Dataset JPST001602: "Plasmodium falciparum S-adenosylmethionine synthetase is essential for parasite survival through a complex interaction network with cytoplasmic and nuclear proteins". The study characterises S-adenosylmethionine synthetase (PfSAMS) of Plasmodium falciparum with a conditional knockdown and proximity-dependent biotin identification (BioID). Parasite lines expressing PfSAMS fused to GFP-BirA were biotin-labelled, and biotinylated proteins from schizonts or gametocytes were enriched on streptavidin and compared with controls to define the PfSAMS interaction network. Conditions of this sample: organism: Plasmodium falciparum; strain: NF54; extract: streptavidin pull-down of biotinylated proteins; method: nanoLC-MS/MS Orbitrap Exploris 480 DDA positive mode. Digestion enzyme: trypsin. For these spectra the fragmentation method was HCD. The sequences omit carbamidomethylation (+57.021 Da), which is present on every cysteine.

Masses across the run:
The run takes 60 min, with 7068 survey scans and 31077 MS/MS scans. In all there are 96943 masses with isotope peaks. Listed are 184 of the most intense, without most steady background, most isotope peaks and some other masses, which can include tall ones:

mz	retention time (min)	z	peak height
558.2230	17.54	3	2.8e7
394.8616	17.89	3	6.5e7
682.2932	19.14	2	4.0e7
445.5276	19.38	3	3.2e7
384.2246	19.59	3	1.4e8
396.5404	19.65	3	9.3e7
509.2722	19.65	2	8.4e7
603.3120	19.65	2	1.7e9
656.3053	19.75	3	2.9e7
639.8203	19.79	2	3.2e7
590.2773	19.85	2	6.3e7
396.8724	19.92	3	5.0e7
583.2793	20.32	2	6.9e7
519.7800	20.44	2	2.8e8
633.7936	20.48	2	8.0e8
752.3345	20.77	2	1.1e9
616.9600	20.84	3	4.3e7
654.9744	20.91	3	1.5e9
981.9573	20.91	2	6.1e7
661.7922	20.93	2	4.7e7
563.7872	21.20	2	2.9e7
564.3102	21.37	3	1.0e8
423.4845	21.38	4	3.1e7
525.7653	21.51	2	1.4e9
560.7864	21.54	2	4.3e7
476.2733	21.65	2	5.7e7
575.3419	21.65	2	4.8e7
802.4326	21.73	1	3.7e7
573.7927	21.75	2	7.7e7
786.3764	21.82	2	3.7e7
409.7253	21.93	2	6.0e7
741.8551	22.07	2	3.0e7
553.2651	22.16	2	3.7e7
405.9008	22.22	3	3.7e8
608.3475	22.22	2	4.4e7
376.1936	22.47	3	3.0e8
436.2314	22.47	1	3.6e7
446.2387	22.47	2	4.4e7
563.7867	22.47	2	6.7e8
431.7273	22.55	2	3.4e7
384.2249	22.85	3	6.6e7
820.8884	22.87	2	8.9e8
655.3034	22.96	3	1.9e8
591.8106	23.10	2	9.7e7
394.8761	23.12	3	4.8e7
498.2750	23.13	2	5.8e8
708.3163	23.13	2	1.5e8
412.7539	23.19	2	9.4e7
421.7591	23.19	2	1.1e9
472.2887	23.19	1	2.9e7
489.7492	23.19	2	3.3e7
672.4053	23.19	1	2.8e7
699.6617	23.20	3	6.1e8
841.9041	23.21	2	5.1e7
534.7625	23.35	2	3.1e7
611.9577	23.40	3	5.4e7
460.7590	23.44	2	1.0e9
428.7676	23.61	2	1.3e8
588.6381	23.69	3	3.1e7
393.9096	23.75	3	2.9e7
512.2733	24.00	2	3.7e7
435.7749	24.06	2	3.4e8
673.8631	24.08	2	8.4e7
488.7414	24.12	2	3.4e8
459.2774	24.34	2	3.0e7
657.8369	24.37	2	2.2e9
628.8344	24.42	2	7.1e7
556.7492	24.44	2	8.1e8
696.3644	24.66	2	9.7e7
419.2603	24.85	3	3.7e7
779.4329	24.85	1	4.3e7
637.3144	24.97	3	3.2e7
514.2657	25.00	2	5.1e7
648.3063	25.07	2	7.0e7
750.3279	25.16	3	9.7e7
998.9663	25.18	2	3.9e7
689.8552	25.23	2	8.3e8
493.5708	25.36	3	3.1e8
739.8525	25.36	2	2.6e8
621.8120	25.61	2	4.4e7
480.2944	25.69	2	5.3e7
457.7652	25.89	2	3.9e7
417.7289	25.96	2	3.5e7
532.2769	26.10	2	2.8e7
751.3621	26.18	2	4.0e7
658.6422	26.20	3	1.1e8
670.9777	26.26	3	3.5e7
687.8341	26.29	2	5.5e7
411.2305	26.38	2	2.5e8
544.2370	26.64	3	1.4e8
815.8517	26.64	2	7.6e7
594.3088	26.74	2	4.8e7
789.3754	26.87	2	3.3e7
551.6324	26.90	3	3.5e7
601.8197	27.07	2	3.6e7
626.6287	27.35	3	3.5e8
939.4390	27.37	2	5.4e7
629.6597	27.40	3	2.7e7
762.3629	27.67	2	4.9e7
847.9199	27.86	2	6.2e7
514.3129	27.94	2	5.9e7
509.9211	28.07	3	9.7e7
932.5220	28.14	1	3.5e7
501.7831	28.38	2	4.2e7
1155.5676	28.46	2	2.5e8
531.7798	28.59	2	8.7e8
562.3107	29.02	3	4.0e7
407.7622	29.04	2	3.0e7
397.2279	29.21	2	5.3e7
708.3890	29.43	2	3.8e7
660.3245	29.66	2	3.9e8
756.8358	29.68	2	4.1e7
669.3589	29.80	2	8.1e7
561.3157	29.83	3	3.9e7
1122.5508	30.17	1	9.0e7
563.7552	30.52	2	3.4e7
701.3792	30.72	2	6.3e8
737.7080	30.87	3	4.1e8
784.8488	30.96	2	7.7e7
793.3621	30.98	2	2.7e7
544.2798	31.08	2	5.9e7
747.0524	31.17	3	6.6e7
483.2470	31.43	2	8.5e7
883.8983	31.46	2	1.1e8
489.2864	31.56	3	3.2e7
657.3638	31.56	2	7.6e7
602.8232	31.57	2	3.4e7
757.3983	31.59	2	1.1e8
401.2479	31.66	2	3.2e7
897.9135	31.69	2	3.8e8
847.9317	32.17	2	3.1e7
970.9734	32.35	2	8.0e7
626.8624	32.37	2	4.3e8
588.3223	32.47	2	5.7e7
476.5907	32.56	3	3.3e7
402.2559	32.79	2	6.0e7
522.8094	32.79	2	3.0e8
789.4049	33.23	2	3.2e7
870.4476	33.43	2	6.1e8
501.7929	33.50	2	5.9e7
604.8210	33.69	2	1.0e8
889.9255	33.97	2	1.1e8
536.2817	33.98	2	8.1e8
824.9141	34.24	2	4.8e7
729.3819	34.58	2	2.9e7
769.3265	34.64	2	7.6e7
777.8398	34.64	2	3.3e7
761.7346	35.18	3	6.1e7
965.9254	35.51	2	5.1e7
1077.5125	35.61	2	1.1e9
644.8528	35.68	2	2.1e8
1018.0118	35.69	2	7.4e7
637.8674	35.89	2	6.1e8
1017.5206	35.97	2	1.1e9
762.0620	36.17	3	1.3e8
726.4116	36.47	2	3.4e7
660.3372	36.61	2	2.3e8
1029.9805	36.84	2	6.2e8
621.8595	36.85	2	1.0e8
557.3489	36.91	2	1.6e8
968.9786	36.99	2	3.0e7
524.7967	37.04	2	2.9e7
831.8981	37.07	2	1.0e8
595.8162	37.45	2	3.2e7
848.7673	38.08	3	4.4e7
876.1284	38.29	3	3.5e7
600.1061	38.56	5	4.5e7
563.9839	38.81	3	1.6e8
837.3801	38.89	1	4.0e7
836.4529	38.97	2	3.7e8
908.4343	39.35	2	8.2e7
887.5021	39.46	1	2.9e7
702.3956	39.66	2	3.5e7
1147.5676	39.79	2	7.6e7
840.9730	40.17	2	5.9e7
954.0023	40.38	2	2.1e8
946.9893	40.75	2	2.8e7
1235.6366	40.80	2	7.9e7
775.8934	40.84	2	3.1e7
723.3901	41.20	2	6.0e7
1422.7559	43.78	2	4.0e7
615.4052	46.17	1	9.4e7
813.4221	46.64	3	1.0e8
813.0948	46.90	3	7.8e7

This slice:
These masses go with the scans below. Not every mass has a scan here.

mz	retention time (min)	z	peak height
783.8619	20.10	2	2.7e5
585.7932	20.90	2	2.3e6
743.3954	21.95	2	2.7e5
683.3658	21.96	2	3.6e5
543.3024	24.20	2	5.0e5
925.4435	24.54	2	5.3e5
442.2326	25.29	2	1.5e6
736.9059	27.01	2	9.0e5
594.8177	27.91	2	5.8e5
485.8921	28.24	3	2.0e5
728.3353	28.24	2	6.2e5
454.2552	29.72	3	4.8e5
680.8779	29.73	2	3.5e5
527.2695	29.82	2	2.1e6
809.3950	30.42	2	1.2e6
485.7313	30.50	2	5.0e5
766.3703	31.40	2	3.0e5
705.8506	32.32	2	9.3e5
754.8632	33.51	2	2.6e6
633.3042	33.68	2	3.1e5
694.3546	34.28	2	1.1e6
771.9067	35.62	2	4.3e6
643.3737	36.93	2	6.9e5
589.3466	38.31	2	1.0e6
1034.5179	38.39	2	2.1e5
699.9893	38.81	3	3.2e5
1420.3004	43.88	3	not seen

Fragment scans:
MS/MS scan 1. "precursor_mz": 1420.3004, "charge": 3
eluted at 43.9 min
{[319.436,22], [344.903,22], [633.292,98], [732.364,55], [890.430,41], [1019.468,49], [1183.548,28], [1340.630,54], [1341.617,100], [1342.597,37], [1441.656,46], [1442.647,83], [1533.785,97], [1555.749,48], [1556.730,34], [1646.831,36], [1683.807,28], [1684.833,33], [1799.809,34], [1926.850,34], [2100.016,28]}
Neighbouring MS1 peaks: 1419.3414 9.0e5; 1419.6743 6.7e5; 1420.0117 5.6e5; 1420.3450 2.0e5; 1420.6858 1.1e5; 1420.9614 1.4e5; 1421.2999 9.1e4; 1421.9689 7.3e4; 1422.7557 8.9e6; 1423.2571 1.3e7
Proposed sequence: not identified

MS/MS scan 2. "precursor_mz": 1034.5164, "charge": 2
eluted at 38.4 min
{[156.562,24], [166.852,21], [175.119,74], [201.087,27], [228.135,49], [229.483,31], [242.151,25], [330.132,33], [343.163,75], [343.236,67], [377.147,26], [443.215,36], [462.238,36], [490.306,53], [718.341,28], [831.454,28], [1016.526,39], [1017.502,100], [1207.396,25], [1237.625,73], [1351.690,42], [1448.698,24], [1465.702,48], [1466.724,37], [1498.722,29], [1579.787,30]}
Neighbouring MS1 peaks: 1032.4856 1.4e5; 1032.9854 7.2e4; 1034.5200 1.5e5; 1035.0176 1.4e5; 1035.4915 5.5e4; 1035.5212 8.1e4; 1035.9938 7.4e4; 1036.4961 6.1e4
Proposed sequence: LNDFINNSFGDNNIFPVK
Assignment confidence: strong
Other possibilities: -
Assigned peaks: {"y3 +PVK": 343.24, "y4 +F": 490.31, "y11": 1237.63, "y12 +N": 1351.69, "y13 +N": 1465.70, "b2 +LN": 228.14, "b3 +D": 343.16, "y13-NH3": 1448.70, "internal-NDF": 377.15}

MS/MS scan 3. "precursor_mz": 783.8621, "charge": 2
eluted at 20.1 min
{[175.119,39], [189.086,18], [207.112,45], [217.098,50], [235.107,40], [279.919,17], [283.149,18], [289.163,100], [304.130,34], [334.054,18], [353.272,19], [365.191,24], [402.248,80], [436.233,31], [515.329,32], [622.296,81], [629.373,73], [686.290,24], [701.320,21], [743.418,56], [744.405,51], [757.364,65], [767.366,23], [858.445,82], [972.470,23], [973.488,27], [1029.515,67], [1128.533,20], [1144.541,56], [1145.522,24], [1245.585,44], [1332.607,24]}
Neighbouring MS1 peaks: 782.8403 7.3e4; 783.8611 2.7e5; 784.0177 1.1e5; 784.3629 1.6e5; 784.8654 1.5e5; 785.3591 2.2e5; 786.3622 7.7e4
Proposed sequence: FSSTDGNN(+0.98)NNIINR
Assignment confidence: weak
Other possibilities: FSSTDGNNN(+0.98)NIINR, weak
The peaks do not settle the modification site.
Assigned peaks, taking the likeliest candidate: {"y1 +R": 175.12, "y2 +N": 289.16, "y3 +I": 402.25, "y4 +I": 515.33, "y5 +N": 629.37, "y6 +N": 743.42, "y7 +N(+0.98)": 858.45, "y8 +N": 972.47, "y9 +G": 1029.52, "y10 +D": 1144.54, "y11 +T": 1245.59, "y12 +S": 1332.61, "b2 +FS": 235.11, "y13-H2O²⁺": 701.32, "b2-H2O": 217.10, "b3-H2O": 304.13, "a2": 207.11, "internal-ST": 189.09}

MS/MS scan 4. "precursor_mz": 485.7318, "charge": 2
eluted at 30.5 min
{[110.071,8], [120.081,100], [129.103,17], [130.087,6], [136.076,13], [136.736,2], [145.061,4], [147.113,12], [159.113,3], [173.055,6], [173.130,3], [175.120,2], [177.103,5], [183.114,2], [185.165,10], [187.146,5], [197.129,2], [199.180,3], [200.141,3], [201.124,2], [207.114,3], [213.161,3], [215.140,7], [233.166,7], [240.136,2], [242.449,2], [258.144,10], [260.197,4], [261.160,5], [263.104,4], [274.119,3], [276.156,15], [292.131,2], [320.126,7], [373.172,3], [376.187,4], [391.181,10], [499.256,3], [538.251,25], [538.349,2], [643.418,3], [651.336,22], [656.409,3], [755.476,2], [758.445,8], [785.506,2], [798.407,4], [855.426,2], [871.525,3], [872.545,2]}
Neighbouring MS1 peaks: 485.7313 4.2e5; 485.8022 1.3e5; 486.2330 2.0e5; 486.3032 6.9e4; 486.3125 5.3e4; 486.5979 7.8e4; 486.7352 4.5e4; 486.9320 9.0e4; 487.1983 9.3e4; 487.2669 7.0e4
Proposed sequence: DGFLFDEK
Assignment confidence: very strong
Other possibilities: -
Assigned peaks: {"y1 +K": 147.11, "y2 +E": 276.16, "y3 +D": 391.18, "y4 +F": 538.25, "y5 +L": 651.34, "y6 +F": 798.41, "y7 +G": 855.43, "b2 +DG": 173.06, "b3 +F": 320.13, "y1-H2O": 129.10, "y1-NH3": 130.09, "y2-H2O": 258.14, "y3-H2O": 373.17, "a2": 145.06, "a3": 292.13, "internal-FL-CO": 233.17, "internal-FL": 261.16, "internal-FD": 263.10, "internal-LFD": 376.19, "imm F": 120.08}

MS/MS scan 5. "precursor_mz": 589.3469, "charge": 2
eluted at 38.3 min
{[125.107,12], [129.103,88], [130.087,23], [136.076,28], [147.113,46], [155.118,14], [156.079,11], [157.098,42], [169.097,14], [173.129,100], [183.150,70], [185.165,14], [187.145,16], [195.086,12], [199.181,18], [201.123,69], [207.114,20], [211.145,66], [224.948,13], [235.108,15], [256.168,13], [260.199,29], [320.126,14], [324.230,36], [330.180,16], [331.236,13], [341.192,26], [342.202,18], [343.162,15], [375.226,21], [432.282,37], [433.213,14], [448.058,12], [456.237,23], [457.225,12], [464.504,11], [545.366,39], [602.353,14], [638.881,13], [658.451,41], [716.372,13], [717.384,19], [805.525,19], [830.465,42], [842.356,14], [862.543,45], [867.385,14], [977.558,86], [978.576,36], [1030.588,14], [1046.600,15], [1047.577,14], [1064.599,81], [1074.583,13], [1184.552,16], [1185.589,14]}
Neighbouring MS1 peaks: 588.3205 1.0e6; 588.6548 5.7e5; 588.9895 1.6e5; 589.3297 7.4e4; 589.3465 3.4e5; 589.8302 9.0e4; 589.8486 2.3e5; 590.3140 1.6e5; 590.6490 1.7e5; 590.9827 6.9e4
Proposed sequence: LSDGFLLTALK
Assignment confidence: very strong
Other possibilities: -
Assigned peaks: {"y1 +K": 147.11, "y2 +L": 260.20, "y3 +A": 331.24, "y4 +T": 432.28, "y5 +L": 545.37, "y6 +L": 658.45, "y7 +F": 805.53, "y8 +G": 862.54, "y9 +D": 977.56, "y10 +S": 1064.60, "b2 +LS": 201.12, "y1-H2O": 129.10, "y1-NH3": 130.09, "y10-H2O": 1046.60, "y10-NH3": 1047.58, "a2": 173.13, "internal-DGF": 320.13}
Probably co-isolated: FSILDNIIDK/2 at m/z 589.33, with b2 235.11, y3 375.23, y5 602.35, y6 717.38, y7 830.47

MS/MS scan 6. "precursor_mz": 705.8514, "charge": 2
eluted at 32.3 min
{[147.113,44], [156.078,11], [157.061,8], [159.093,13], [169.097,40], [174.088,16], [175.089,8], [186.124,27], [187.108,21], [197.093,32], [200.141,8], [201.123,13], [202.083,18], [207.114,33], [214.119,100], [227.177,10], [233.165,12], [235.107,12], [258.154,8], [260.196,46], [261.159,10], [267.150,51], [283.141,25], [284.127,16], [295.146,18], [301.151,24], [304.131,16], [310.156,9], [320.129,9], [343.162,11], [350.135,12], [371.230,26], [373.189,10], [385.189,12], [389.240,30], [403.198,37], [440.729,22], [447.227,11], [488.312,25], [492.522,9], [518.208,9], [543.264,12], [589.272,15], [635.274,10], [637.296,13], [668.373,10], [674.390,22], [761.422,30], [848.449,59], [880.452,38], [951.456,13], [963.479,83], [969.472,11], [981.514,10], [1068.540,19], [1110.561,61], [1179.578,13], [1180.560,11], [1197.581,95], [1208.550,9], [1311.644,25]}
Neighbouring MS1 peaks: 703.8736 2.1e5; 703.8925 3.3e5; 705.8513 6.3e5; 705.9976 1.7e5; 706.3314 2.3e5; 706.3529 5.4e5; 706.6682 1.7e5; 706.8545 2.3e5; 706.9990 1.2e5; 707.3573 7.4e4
Proposed sequence: VNSFDSSWVELK
Assignment confidence: very strong
Other possibilities: -
Assigned peaks: {"y1 +K": 147.11, "y2 +L": 260.20, "y3 +E": 389.24, "y4 +V": 488.31, "y5 +W": 674.39, "y6 +S": 761.42, "y7 +S": 848.45, "y8 +D": 963.48, "y9 +F": 1110.56, "y10 +S": 1197.58, "y11 +N": 1311.64, "b2 +VN": 214.12, "b3 +S": 301.15, "y3-H2O": 371.23, "y10-H2O": 1179.58, "y10-NH3": 1180.56, "b2-NH3": 197.09, "b3-H2O": 283.14, "b3-NH3": 284.13, "a2": 186.12, "internal-NS-CO": 174.09, "internal-NS": 202.08, "internal-SF-CO": 207.11, "internal-SF": 235.11, "internal-SFD": 350.14, "internal-SWV": 373.19, "imm W": 159.09}

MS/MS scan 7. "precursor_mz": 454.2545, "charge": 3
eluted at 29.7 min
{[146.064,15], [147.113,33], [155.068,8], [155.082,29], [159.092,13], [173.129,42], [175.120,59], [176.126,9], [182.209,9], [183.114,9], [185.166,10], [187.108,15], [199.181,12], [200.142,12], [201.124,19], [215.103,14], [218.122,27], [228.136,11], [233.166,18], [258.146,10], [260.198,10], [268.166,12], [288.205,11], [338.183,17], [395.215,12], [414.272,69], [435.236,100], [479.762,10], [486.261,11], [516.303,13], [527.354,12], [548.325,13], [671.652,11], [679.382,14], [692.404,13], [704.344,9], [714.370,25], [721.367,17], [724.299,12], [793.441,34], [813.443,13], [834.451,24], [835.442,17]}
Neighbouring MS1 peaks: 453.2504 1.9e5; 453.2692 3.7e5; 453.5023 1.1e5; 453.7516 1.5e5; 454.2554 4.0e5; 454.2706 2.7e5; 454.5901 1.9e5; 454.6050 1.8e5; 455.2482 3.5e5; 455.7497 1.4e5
Proposed sequence: KLEDIDVLPYR
Assignment confidence: very strong
Other possibilities: -
Assigned peaks: {"y1 +R": 175.12, "y2 +Y": 338.18, "y3 +P": 435.24, "y3²⁺": 218.12, "y4 +L": 548.33, "b4": 486.26, "b6 +ID": 714.37, "b7 +V": 813.44}

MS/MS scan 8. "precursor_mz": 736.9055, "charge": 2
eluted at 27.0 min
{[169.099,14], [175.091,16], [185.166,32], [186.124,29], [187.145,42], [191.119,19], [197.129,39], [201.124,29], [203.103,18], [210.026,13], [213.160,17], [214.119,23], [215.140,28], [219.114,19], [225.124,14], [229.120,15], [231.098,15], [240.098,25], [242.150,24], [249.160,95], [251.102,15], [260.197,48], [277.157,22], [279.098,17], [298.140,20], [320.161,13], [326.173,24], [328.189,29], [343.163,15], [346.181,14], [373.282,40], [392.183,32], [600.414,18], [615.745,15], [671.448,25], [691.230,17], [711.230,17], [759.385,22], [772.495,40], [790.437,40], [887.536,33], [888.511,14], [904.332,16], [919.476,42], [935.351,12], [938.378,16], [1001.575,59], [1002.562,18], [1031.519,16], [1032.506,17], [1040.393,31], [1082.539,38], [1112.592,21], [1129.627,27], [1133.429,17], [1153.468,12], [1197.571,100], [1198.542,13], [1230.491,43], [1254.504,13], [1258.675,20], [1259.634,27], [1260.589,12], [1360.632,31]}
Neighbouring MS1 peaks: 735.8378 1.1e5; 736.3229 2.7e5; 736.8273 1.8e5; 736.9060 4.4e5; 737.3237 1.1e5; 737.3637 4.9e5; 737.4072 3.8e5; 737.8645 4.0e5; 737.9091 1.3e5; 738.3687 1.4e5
Proposed sequence: LTEQNDTANIILK
Assignment confidence: very strong
Other possibilities: -
Assigned peaks: {"y2 +LK": 260.20, "y3 +I": 373.28, "y5 +NI": 600.41, "y6 +A": 671.45, "y7 +T": 772.50, "y8 +D": 887.54, "y9 +N": 1001.58, "y10 +Q": 1129.63, "y11 +E": 1258.68, "b2 +LT": 215.14, "y10-NH3": 1112.59, "b2-H2O": 197.13, "b3-H2O": 326.17, "a2": 187.15}
Probably co-isolated: IYDYESSENLIK/2 at m/z 737.36, with b2 277.16, b3 392.18, y7 790.44, y8 919.48, y9 1082.54, y10 1197.57, y11 1360.63

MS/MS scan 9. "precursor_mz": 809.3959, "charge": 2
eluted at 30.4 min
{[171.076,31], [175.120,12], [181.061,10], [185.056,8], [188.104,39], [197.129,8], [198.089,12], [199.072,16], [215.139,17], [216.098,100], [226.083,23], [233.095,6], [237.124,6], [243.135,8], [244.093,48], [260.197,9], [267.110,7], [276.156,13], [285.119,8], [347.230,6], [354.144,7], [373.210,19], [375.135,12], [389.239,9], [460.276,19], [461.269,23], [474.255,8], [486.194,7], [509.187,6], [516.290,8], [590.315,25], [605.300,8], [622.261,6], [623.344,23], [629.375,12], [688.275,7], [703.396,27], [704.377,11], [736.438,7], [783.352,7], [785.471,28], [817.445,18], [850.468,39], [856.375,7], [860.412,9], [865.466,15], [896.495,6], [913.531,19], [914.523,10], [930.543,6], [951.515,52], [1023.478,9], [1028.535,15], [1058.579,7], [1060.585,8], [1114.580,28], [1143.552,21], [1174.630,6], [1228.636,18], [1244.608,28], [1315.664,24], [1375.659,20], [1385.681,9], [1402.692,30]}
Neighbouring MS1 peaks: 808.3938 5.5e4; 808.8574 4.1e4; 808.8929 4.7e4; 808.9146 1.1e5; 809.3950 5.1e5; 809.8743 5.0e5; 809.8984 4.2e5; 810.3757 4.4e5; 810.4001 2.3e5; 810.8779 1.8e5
Proposed sequence: NTSSNYTFLENSLK
Assignment confidence: very strong
Other possibilities: -
Assigned peaks: {"y2 +LK": 260.20, "y3 +S": 347.23, "y4 +N": 461.27, "y5 +E": 590.32, "y6 +L": 703.40, "y7 +F": 850.47, "y8 +T": 951.52, "y9 +Y": 1114.58, "y11 +SN": 1315.66, "y12 +S": 1402.69, "b2 +NT": 216.10, "b2-H2O": 198.09, "b2-NH3": 199.07, "b3-H2O": 285.12, "b5-H2O": 486.19, "a2": 188.10, "internal-LE-CO": 215.14, "internal-LE": 243.14}
Probably co-isolated: NEMTDYEIYAIEK/2 at m/z 809.87, with b2 244.09, y2 276.16, b3 375.14, y3 389.24, y4 460.28, y5 623.34, y7 865.47, y8 1028.54, y9 1143.55, y10 1244.61

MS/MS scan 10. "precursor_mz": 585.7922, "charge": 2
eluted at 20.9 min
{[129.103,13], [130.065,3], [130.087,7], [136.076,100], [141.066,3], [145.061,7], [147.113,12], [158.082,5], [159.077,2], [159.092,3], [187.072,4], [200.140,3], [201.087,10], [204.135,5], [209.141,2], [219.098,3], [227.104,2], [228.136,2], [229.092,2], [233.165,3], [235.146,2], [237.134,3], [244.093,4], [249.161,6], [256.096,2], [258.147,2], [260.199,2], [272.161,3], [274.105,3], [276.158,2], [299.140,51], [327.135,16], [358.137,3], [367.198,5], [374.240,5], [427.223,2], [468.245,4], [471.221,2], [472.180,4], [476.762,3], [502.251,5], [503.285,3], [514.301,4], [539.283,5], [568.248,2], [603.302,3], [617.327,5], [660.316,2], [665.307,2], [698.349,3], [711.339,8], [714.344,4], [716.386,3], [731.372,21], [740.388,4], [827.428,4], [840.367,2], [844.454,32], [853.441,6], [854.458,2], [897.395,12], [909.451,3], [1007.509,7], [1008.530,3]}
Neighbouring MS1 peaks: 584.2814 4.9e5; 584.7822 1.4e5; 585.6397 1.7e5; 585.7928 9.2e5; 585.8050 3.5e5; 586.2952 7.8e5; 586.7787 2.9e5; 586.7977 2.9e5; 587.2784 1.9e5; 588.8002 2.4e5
Proposed sequence: YYINNENIK
Assignment confidence: strong
Other possibilities: -
Assigned peaks: {"y1 +K": 147.11, "y2 +I": 260.20, "y3 +N": 374.24, "y4 +E": 503.29, "y5 +N": 617.33, "y6 +N": 731.37, "y7 +I": 844.45, "y8 +Y": 1007.51, "b2 +YY": 327.14, "y1-H2O": 129.10, "y1-NH3": 130.09, "y6-NH3": 714.34, "y7-NH3": 827.43, "a2": 299.14, "internal-IN-CO": 200.14, "internal-IN": 228.14, "internal-NN": 229.09, "internal-NE": 244.09, "internal-NNE": 358.14, "internal-INNE": 471.22, "internal-NNEN": 472.18, "imm Y": 136.08}

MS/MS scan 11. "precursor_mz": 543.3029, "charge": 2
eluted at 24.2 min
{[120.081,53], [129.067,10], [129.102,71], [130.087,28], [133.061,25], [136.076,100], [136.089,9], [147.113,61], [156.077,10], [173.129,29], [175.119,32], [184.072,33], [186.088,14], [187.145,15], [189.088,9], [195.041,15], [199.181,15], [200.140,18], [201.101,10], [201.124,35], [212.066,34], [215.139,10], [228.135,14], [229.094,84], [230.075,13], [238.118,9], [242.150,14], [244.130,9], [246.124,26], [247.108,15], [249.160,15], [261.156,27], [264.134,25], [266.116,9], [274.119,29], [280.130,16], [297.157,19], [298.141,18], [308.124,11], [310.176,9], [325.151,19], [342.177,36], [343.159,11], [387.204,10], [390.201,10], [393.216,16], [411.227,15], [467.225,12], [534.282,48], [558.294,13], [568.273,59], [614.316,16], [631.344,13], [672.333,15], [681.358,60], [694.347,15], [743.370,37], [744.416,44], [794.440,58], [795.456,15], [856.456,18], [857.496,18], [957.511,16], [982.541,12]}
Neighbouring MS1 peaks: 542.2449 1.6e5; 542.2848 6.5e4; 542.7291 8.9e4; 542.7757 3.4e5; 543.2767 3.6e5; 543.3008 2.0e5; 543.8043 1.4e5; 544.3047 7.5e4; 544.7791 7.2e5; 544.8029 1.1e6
Proposed sequence: NNLIQLENK
Assignment confidence: very strong
Other possibilities: -
Assigned peaks: {"y1 +K": 147.11, "y2 +N": 261.16, "y3 +E": 390.20, "y5 +QL": 631.34, "y6 +I": 744.42, "y7 +L": 857.50, "b2 +NN": 229.09, "b3 +L": 342.18, "y1-H2O": 129.10, "y1-NH3": 130.09, "y2-NH3": 244.13, "y5-NH3": 614.32, "b2-NH3": 212.07, "b3-NH3": 325.15, "a2": 201.10}
Probably co-isolated: QYIITYER/2 at m/z 543.29, with y1 175.12, y3 467.23, y4 568.27, y5 681.36, y6 794.44, y7 957.51

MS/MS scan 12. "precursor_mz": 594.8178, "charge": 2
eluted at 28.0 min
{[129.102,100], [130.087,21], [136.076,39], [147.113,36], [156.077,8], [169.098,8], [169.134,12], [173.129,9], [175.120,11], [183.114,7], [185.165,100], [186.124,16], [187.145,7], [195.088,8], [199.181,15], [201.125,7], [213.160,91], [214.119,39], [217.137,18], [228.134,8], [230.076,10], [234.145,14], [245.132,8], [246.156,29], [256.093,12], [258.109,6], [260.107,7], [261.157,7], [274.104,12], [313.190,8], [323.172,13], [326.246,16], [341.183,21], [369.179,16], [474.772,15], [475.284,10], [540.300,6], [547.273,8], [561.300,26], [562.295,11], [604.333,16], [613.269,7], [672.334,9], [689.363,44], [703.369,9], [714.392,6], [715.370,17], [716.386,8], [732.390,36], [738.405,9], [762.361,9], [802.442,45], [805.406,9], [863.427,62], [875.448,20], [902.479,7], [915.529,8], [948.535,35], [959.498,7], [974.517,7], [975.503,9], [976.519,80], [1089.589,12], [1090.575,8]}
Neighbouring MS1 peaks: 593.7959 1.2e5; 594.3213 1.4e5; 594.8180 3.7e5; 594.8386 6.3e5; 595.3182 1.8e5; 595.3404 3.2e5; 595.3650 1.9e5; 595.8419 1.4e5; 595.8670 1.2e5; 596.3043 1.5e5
Proposed sequence: EGSIIQSLDAR
Assignment confidence: very strong
Other possibilities: -
Assigned peaks: {"y1 +R": 175.12, "y2 +A": 246.16, "y5 +SLD": 561.30, "y6 +Q": 689.36, "y7 +I": 802.44, "y8 +I": 915.53, "b3 +EGS": 274.10, "b7": 715.37, "y6-NH3": 672.33, "b3-H2O": 256.09, "b4-H2O": 369.18}
Probably co-isolated: VLLMQEQLSK/2 at m/z 594.84, with y1 147.11, b2 213.16, y2 234.15, b3 326.25, y5 604.33, b6 714.39, y6 732.39, y7 863.43, y8 976.52

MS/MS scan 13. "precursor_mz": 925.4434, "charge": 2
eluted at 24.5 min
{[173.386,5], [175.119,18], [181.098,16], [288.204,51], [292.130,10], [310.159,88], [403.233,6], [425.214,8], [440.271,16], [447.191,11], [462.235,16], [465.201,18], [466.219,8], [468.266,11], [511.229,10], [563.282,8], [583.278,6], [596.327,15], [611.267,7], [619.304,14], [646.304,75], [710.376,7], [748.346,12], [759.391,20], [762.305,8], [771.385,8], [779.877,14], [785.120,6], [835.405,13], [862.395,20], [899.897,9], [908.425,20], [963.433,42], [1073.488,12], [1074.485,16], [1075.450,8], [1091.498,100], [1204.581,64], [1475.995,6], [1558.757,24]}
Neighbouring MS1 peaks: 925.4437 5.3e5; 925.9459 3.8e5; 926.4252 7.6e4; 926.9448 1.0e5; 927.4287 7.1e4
Proposed sequence: unidentified

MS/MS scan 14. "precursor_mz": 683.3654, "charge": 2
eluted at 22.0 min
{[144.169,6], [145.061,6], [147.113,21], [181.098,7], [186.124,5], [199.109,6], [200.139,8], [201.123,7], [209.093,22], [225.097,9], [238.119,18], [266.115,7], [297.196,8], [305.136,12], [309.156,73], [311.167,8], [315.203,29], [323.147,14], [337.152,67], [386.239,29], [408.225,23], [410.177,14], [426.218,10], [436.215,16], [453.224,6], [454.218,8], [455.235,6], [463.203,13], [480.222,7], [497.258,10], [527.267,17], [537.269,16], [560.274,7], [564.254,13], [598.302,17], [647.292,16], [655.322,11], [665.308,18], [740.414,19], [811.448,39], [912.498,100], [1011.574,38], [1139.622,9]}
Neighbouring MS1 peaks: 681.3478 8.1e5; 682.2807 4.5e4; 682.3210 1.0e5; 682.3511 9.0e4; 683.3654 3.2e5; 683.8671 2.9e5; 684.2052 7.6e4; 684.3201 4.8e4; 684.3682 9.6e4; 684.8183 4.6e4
Proposed sequence: EPGAVTAK(+226.08)APAK
Assignment confidence: strong
Other possibilities: -
Assigned peaks: {"y1 +K": 147.11, "y3 +PA": 315.20, "y4 +A": 386.24, "y5 +K(+226.08)": 740.41, "y6 +A": 811.45, "y7 +T": 912.50, "y8 +V": 1011.57, "y10 +GA": 1139.62, "y2-H2O": 200.14, "y2-NH3": 201.12, "b2-H2O": 209.09, "b3-H2O": 266.12, "b4-H2O": 337.15, "b5-H2O": 436.22, "b6-H2O": 537.27, "a2": 199.11, "internal-AK(+226.08)": 426.22, "internal-AK(+226.08)A": 497.26, "internal-TAK(+226.08)": 527.27, "internal-TAK(+226.08)A": 598.30}

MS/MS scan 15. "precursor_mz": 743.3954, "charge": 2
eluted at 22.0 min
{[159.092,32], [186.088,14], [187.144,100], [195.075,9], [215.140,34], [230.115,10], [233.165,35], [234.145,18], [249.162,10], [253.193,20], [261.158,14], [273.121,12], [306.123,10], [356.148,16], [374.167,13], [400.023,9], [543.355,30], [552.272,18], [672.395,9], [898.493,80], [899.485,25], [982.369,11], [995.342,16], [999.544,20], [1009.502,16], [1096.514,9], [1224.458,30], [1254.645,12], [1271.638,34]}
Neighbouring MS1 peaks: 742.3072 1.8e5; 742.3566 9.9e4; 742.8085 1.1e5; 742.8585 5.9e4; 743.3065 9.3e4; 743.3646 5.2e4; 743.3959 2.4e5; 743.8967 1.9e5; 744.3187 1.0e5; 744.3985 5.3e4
Proposed sequence: TISGQTPEEPVISK
Assignment confidence: strong
Other possibilities: -
Assigned peaks: {"y2 +SK": 234.15, "y5 +PVI": 543.36, "y6 +E": 672.40, "y8 +PE": 898.49, "y9 +T": 999.54, "y12 +SGQ": 1271.64, "b2 +TI": 215.14, "y12-NH3": 1254.65, "a2": 187.14, "internal-GQ": 186.09, "internal-QT": 230.12, "internal-SGQ": 273.12, "internal-PEE": 356.15, "internal-SGQT": 374.17, "internal-PEEPV": 552.27}

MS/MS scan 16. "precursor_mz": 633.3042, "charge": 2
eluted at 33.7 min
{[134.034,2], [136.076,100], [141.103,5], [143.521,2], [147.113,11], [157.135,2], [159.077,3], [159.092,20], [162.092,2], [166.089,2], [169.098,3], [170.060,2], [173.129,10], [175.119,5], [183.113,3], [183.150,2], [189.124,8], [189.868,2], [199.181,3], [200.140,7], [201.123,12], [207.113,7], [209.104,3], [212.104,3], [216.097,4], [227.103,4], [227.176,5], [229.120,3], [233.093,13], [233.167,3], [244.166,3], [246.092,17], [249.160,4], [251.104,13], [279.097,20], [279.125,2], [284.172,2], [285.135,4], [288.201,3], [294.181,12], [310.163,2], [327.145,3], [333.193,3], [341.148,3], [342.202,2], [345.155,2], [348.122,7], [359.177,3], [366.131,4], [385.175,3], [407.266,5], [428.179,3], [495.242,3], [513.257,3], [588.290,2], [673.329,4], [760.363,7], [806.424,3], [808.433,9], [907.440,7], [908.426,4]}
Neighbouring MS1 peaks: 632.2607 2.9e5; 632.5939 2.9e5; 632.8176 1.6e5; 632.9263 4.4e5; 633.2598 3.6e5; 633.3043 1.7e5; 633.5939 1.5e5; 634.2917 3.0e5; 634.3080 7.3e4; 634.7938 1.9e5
Proposed sequence: MNIFSPNEWK
Assignment confidence: very strong
Other possibilities: -
Assigned peaks: {"y1 +K": 147.11, "y2 +W": 333.19, "y5 +PNE": 673.33, "y6 +S": 760.36, "y7 +F": 907.44, "b2 +MN": 246.09, "b3 +I": 359.18, "imm W": 159.09}

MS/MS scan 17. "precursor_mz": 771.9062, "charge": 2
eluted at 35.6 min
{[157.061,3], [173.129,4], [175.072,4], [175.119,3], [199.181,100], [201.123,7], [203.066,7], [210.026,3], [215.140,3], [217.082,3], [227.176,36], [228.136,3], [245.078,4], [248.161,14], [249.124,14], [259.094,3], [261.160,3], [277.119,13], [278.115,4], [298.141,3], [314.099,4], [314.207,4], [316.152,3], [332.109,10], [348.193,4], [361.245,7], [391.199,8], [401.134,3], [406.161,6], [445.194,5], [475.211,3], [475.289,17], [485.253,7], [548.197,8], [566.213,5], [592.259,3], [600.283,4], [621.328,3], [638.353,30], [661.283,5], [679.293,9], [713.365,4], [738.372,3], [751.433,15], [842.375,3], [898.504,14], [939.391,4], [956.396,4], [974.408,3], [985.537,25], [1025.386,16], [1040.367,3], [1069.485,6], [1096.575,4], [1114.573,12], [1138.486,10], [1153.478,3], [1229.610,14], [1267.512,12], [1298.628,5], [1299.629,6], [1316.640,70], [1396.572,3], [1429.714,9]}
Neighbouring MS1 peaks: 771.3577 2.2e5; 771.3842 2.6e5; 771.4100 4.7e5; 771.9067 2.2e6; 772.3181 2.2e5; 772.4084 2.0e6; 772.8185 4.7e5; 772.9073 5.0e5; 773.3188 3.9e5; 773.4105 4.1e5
Proposed sequence: ILSDESFIYNITK
Assignment confidence: very strong
Other possibilities: -
Assigned peaks: {"y2 +TK": 248.16, "y3 +I": 361.25, "y4 +N": 475.29, "y5 +Y": 638.35, "y6 +I": 751.43, "y7 +F": 898.50, "y8 +S": 985.54, "y9 +E": 1114.57, "y10 +D": 1229.61, "y11 +S": 1316.64, "y12 +L": 1429.71, "b2 +IL": 227.18, "b3 +S": 314.21, "y5-NH3": 621.33, "y9-H2O": 1096.58, "y11-H2O": 1298.63, "a2": 199.18, "internal-LS-CO": 173.13, "internal-SD-CO": 175.07, "internal-LS": 201.12, "internal-SD": 203.07, "internal-IT": 215.14, "internal-ES": 217.08, "internal-NI": 228.14, "internal-DE": 245.08, "internal-FI": 261.16, "internal-YN": 278.12, "internal-LSD-H2O": 298.14, "internal-SDE-H2O": 314.10, "internal-LSD": 316.15, "internal-SDE": 332.11, "internal-SFI": 348.19, "internal-IYN": 391.20, "internal-LSDE": 445.19, "y11-H2O M+1": 1299.63}

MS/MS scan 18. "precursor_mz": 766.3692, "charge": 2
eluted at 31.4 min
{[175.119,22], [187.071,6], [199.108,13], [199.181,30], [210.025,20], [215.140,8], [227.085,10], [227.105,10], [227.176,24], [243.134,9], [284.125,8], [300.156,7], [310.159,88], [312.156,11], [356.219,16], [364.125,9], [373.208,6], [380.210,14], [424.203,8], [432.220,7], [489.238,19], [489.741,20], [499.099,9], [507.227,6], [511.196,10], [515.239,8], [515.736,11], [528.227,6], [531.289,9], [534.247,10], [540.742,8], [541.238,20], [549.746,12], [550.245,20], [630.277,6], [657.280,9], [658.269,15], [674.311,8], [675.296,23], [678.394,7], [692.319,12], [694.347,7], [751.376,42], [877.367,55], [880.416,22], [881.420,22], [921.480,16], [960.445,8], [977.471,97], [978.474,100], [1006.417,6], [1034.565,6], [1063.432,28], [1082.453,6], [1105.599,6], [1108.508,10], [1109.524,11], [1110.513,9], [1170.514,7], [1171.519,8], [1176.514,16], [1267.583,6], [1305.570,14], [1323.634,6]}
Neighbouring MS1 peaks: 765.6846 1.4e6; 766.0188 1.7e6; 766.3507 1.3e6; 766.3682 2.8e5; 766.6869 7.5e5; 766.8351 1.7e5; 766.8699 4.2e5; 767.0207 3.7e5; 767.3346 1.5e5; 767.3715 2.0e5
Proposed sequence: LLELGEPMDNMNR
Assignment confidence: very strong
Other possibilities: -
Assigned peaks: {"y1 +R": 175.12, "y4 +NMN": 534.25, "y7 +PMD": 877.37, "y8 +E": 1006.42, "y9 +G": 1063.43, "y10 +L": 1176.51, "y11 +E": 1305.57, "b2 +LL": 227.18, "b3 +E": 356.22, "a2": 199.18, "internal-GEP": 284.13, "internal-ELG": 300.16}

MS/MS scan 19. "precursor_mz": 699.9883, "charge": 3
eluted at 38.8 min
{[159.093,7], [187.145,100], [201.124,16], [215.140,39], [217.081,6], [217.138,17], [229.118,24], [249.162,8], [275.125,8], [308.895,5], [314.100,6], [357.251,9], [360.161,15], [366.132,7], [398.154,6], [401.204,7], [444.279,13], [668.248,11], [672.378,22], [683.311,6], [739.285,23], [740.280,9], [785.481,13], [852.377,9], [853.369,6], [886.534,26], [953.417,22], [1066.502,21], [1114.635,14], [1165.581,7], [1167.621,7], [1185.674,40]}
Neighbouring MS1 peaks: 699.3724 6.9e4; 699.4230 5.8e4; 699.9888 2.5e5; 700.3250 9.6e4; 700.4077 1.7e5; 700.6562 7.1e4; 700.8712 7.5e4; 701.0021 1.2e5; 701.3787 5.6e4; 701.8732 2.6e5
Proposed sequence: IDMIDESEVLTIADEMHH
Assignment confidence: strong
Other possibilities: -
Assigned peaks: {"y5": 668.25, "y6 +A": 739.29, "y7 +I": 852.38, "y8 +T": 953.42, "y9 +L": 1066.50, "y10 +V": 1165.58, "b2 +ID": 229.12, "b3 +M": 360.16, "y2-H2O": 275.13, "a2": 201.12, "internal-EMH": 398.15, "internal-TIAD": 401.20}

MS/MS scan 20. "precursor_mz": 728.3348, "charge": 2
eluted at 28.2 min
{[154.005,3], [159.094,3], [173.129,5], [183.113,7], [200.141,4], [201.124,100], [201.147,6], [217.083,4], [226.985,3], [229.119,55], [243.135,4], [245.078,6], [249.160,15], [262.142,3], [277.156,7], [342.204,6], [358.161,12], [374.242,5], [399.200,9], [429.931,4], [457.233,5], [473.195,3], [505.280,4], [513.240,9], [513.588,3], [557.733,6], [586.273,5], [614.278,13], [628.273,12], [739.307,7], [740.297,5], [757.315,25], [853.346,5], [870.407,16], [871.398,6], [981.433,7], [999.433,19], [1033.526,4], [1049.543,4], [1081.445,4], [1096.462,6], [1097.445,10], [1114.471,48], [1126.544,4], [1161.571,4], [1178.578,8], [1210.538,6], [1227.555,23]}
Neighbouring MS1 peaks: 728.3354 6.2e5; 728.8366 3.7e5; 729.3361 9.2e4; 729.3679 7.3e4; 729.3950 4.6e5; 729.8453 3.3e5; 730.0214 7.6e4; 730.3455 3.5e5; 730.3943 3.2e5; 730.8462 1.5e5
Proposed sequence: DIIDEIEDNHDK
Assignment confidence: very strong
Other possibilities: -
Assigned peaks: {"y2 +DK": 262.14, "y3 +H": 399.20, "y4 +N": 513.24, "y5 +D": 628.27, "y6 +E": 757.32, "y7 +I": 870.41, "y8 +E": 999.43, "y9 +D": 1114.47, "y9²⁺": 557.73, "y10 +I": 1227.56, "y10²⁺": 614.28, "b2 +DI": 229.12, "b3 +I": 342.20, "b4 +D": 457.23, "b5 +E": 586.27, "y6-H2O": 739.31, "y6-NH3": 740.30, "y8-H2O": 981.43, "y9-H2O": 1096.46, "y9-NH3": 1097.45, "y10-NH3": 1210.54, "a2": 201.12, "internal-DE-CO": 217.08, "internal-EI": 243.14, "internal-DE": 245.08, "internal-IDE": 358.16}

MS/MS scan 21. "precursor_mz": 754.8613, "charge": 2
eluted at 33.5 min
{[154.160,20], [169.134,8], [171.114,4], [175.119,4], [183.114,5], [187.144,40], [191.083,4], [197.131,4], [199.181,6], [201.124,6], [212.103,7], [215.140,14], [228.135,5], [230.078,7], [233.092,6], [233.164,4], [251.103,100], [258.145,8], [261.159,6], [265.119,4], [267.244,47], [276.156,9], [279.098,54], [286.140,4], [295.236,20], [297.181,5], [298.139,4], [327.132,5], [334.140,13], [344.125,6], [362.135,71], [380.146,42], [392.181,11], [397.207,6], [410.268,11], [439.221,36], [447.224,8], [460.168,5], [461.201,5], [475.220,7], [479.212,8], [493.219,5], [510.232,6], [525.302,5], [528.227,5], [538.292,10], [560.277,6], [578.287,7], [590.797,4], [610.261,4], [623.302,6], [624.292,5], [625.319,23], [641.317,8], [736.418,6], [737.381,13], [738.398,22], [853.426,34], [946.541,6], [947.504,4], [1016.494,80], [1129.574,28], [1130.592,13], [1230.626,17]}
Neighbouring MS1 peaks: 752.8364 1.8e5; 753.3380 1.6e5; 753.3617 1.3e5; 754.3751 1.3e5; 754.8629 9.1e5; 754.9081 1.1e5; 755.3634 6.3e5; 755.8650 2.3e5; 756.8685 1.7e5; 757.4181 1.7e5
Proposed sequence: DYTIYDLSVYEK
Assignment confidence: very strong
Other possibilities: -
Assigned peaks: {"y2 +EK": 276.16, "y3 +Y": 439.22, "y4 +V": 538.29, "y5 +S": 625.32, "y6 +L": 738.40, "y7 +D": 853.43, "y8 +Y": 1016.49, "y9 +I": 1129.57, "y10 +T": 1230.63, "b2 +DY": 279.10, "b3 +T": 380.15, "y2-H2O": 258.15, "b3-H2O": 362.14, "b4-H2O": 475.22, "a2": 251.10, "internal-LS-H2O": 183.11, "internal-TI-CO": 187.14, "internal-LS": 201.12, "internal-TI": 215.14, "internal-YT": 265.12, "internal-IYD": 392.18, "internal-YDLS": 479.21}

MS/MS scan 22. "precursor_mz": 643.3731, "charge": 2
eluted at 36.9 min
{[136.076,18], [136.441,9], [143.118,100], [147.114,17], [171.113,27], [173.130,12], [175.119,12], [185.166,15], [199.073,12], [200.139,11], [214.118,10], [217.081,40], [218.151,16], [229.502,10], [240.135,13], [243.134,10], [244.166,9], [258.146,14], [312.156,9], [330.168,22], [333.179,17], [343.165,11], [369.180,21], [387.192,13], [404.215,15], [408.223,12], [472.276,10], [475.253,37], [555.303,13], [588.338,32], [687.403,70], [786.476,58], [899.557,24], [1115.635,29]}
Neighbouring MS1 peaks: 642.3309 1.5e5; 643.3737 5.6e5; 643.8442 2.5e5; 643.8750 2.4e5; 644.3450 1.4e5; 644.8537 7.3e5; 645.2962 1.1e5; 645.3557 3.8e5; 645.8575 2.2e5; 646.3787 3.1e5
Proposed sequence: GISELVVLAADAK
Assignment confidence: very strong
Other possibilities: -
Assigned peaks: {"y1 +K": 147.11, "y2 +A": 218.15, "y3 +D": 333.18, "y4 +A": 404.22, "y5 +A": 475.25, "y6 +L": 588.34, "y7 +V": 687.40, "y8 +V": 786.48, "y9 +L": 899.56, "y11 +SE": 1115.64, "b2 +GI": 171.11, "b3 +S": 258.15, "b4 +E": 387.19, "y2-H2O": 200.14, "b3-H2O": 240.14, "b4-H2O": 369.18, "a2": 143.12, "internal-SE-H2O": 199.07, "internal-SE": 217.08, "internal-EL": 243.13, "internal-ISE-H2O": 312.16, "internal-ISE": 330.17}

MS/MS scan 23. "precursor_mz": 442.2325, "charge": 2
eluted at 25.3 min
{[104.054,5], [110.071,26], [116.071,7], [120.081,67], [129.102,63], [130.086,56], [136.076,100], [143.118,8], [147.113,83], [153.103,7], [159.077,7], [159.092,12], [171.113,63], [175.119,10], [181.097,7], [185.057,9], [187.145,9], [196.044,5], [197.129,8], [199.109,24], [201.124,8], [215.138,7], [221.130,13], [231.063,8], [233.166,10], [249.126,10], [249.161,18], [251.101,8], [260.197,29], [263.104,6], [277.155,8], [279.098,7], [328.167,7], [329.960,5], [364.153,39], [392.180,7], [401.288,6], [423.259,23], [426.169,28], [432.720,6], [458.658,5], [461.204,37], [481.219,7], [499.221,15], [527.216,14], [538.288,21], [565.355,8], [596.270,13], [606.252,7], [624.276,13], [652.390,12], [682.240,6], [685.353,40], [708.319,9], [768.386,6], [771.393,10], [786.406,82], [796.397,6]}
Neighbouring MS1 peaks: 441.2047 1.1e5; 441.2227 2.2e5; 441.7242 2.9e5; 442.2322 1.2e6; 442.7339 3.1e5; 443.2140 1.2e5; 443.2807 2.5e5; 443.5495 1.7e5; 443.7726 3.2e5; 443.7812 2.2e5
Proposed sequence: PTFDYIK
Assignment confidence: very strong
Other possibilities: -
Assigned peaks: {"y1 +K": 147.11, "y2 +I": 260.20, "y3 +Y": 423.26, "y4 +D": 538.29, "y5 +F": 685.35, "y6 +T": 786.41, "b2 +PT": 199.11, "b4 +FD": 461.20, "y1-H2O": 129.10, "y1-NH3": 130.09, "y6-H2O": 768.39, "b2-H2O": 181.10, "b3-H2O": 328.17, "b5-H2O": 606.25, "a2": 171.11, "internal-TF-CO": 221.13, "internal-TF": 249.13, "internal-YI-CO": 249.16, "internal-DY-CO": 251.10, "internal-FD": 263.10, "internal-YI": 277.16, "internal-DY": 279.10, "internal-TFD": 364.15, "internal-DYI": 392.18, "internal-FDY": 426.17, "internal-TFDY": 527.22, "imm F": 120.08, "imm Y": 136.08}

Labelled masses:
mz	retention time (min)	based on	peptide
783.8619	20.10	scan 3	FSSTDGNN(+0.98)NNIINR (site uncertain)
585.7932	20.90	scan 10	YYINNENIK
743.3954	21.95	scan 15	TISGQTPEEPVISK
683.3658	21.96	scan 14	EPGAVTAK(+226.08)APAK
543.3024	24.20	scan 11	NNLIQLENK
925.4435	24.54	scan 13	unlabelled
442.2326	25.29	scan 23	PTFDYIK
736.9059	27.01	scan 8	LTEQNDTANIILK
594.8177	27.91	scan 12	EGSIIQSLDAR
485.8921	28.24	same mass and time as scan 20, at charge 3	DIIDEIEDNHDK
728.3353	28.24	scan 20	DIIDEIEDNHDK
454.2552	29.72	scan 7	KLEDIDVLPYR
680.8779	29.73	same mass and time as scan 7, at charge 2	KLEDIDVLPYR
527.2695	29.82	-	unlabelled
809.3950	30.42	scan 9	NTSSNYTFLENSLK
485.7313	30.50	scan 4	DGFLFDEK
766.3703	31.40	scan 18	LLELGEPMDNMNR
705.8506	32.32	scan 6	VNSFDSSWVELK
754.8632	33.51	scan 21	DYTIYDLSVYEK
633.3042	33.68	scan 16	MNIFSPNEWK
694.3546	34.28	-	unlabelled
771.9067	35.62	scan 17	ILSDESFIYNITK
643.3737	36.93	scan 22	GISELVVLAADAK
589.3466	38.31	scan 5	LSDGFLLTALK
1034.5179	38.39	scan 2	LNDFINNSFGDNNIFPVK
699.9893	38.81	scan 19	IDMIDESEVLTIADEMHH
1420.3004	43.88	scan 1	unlabelled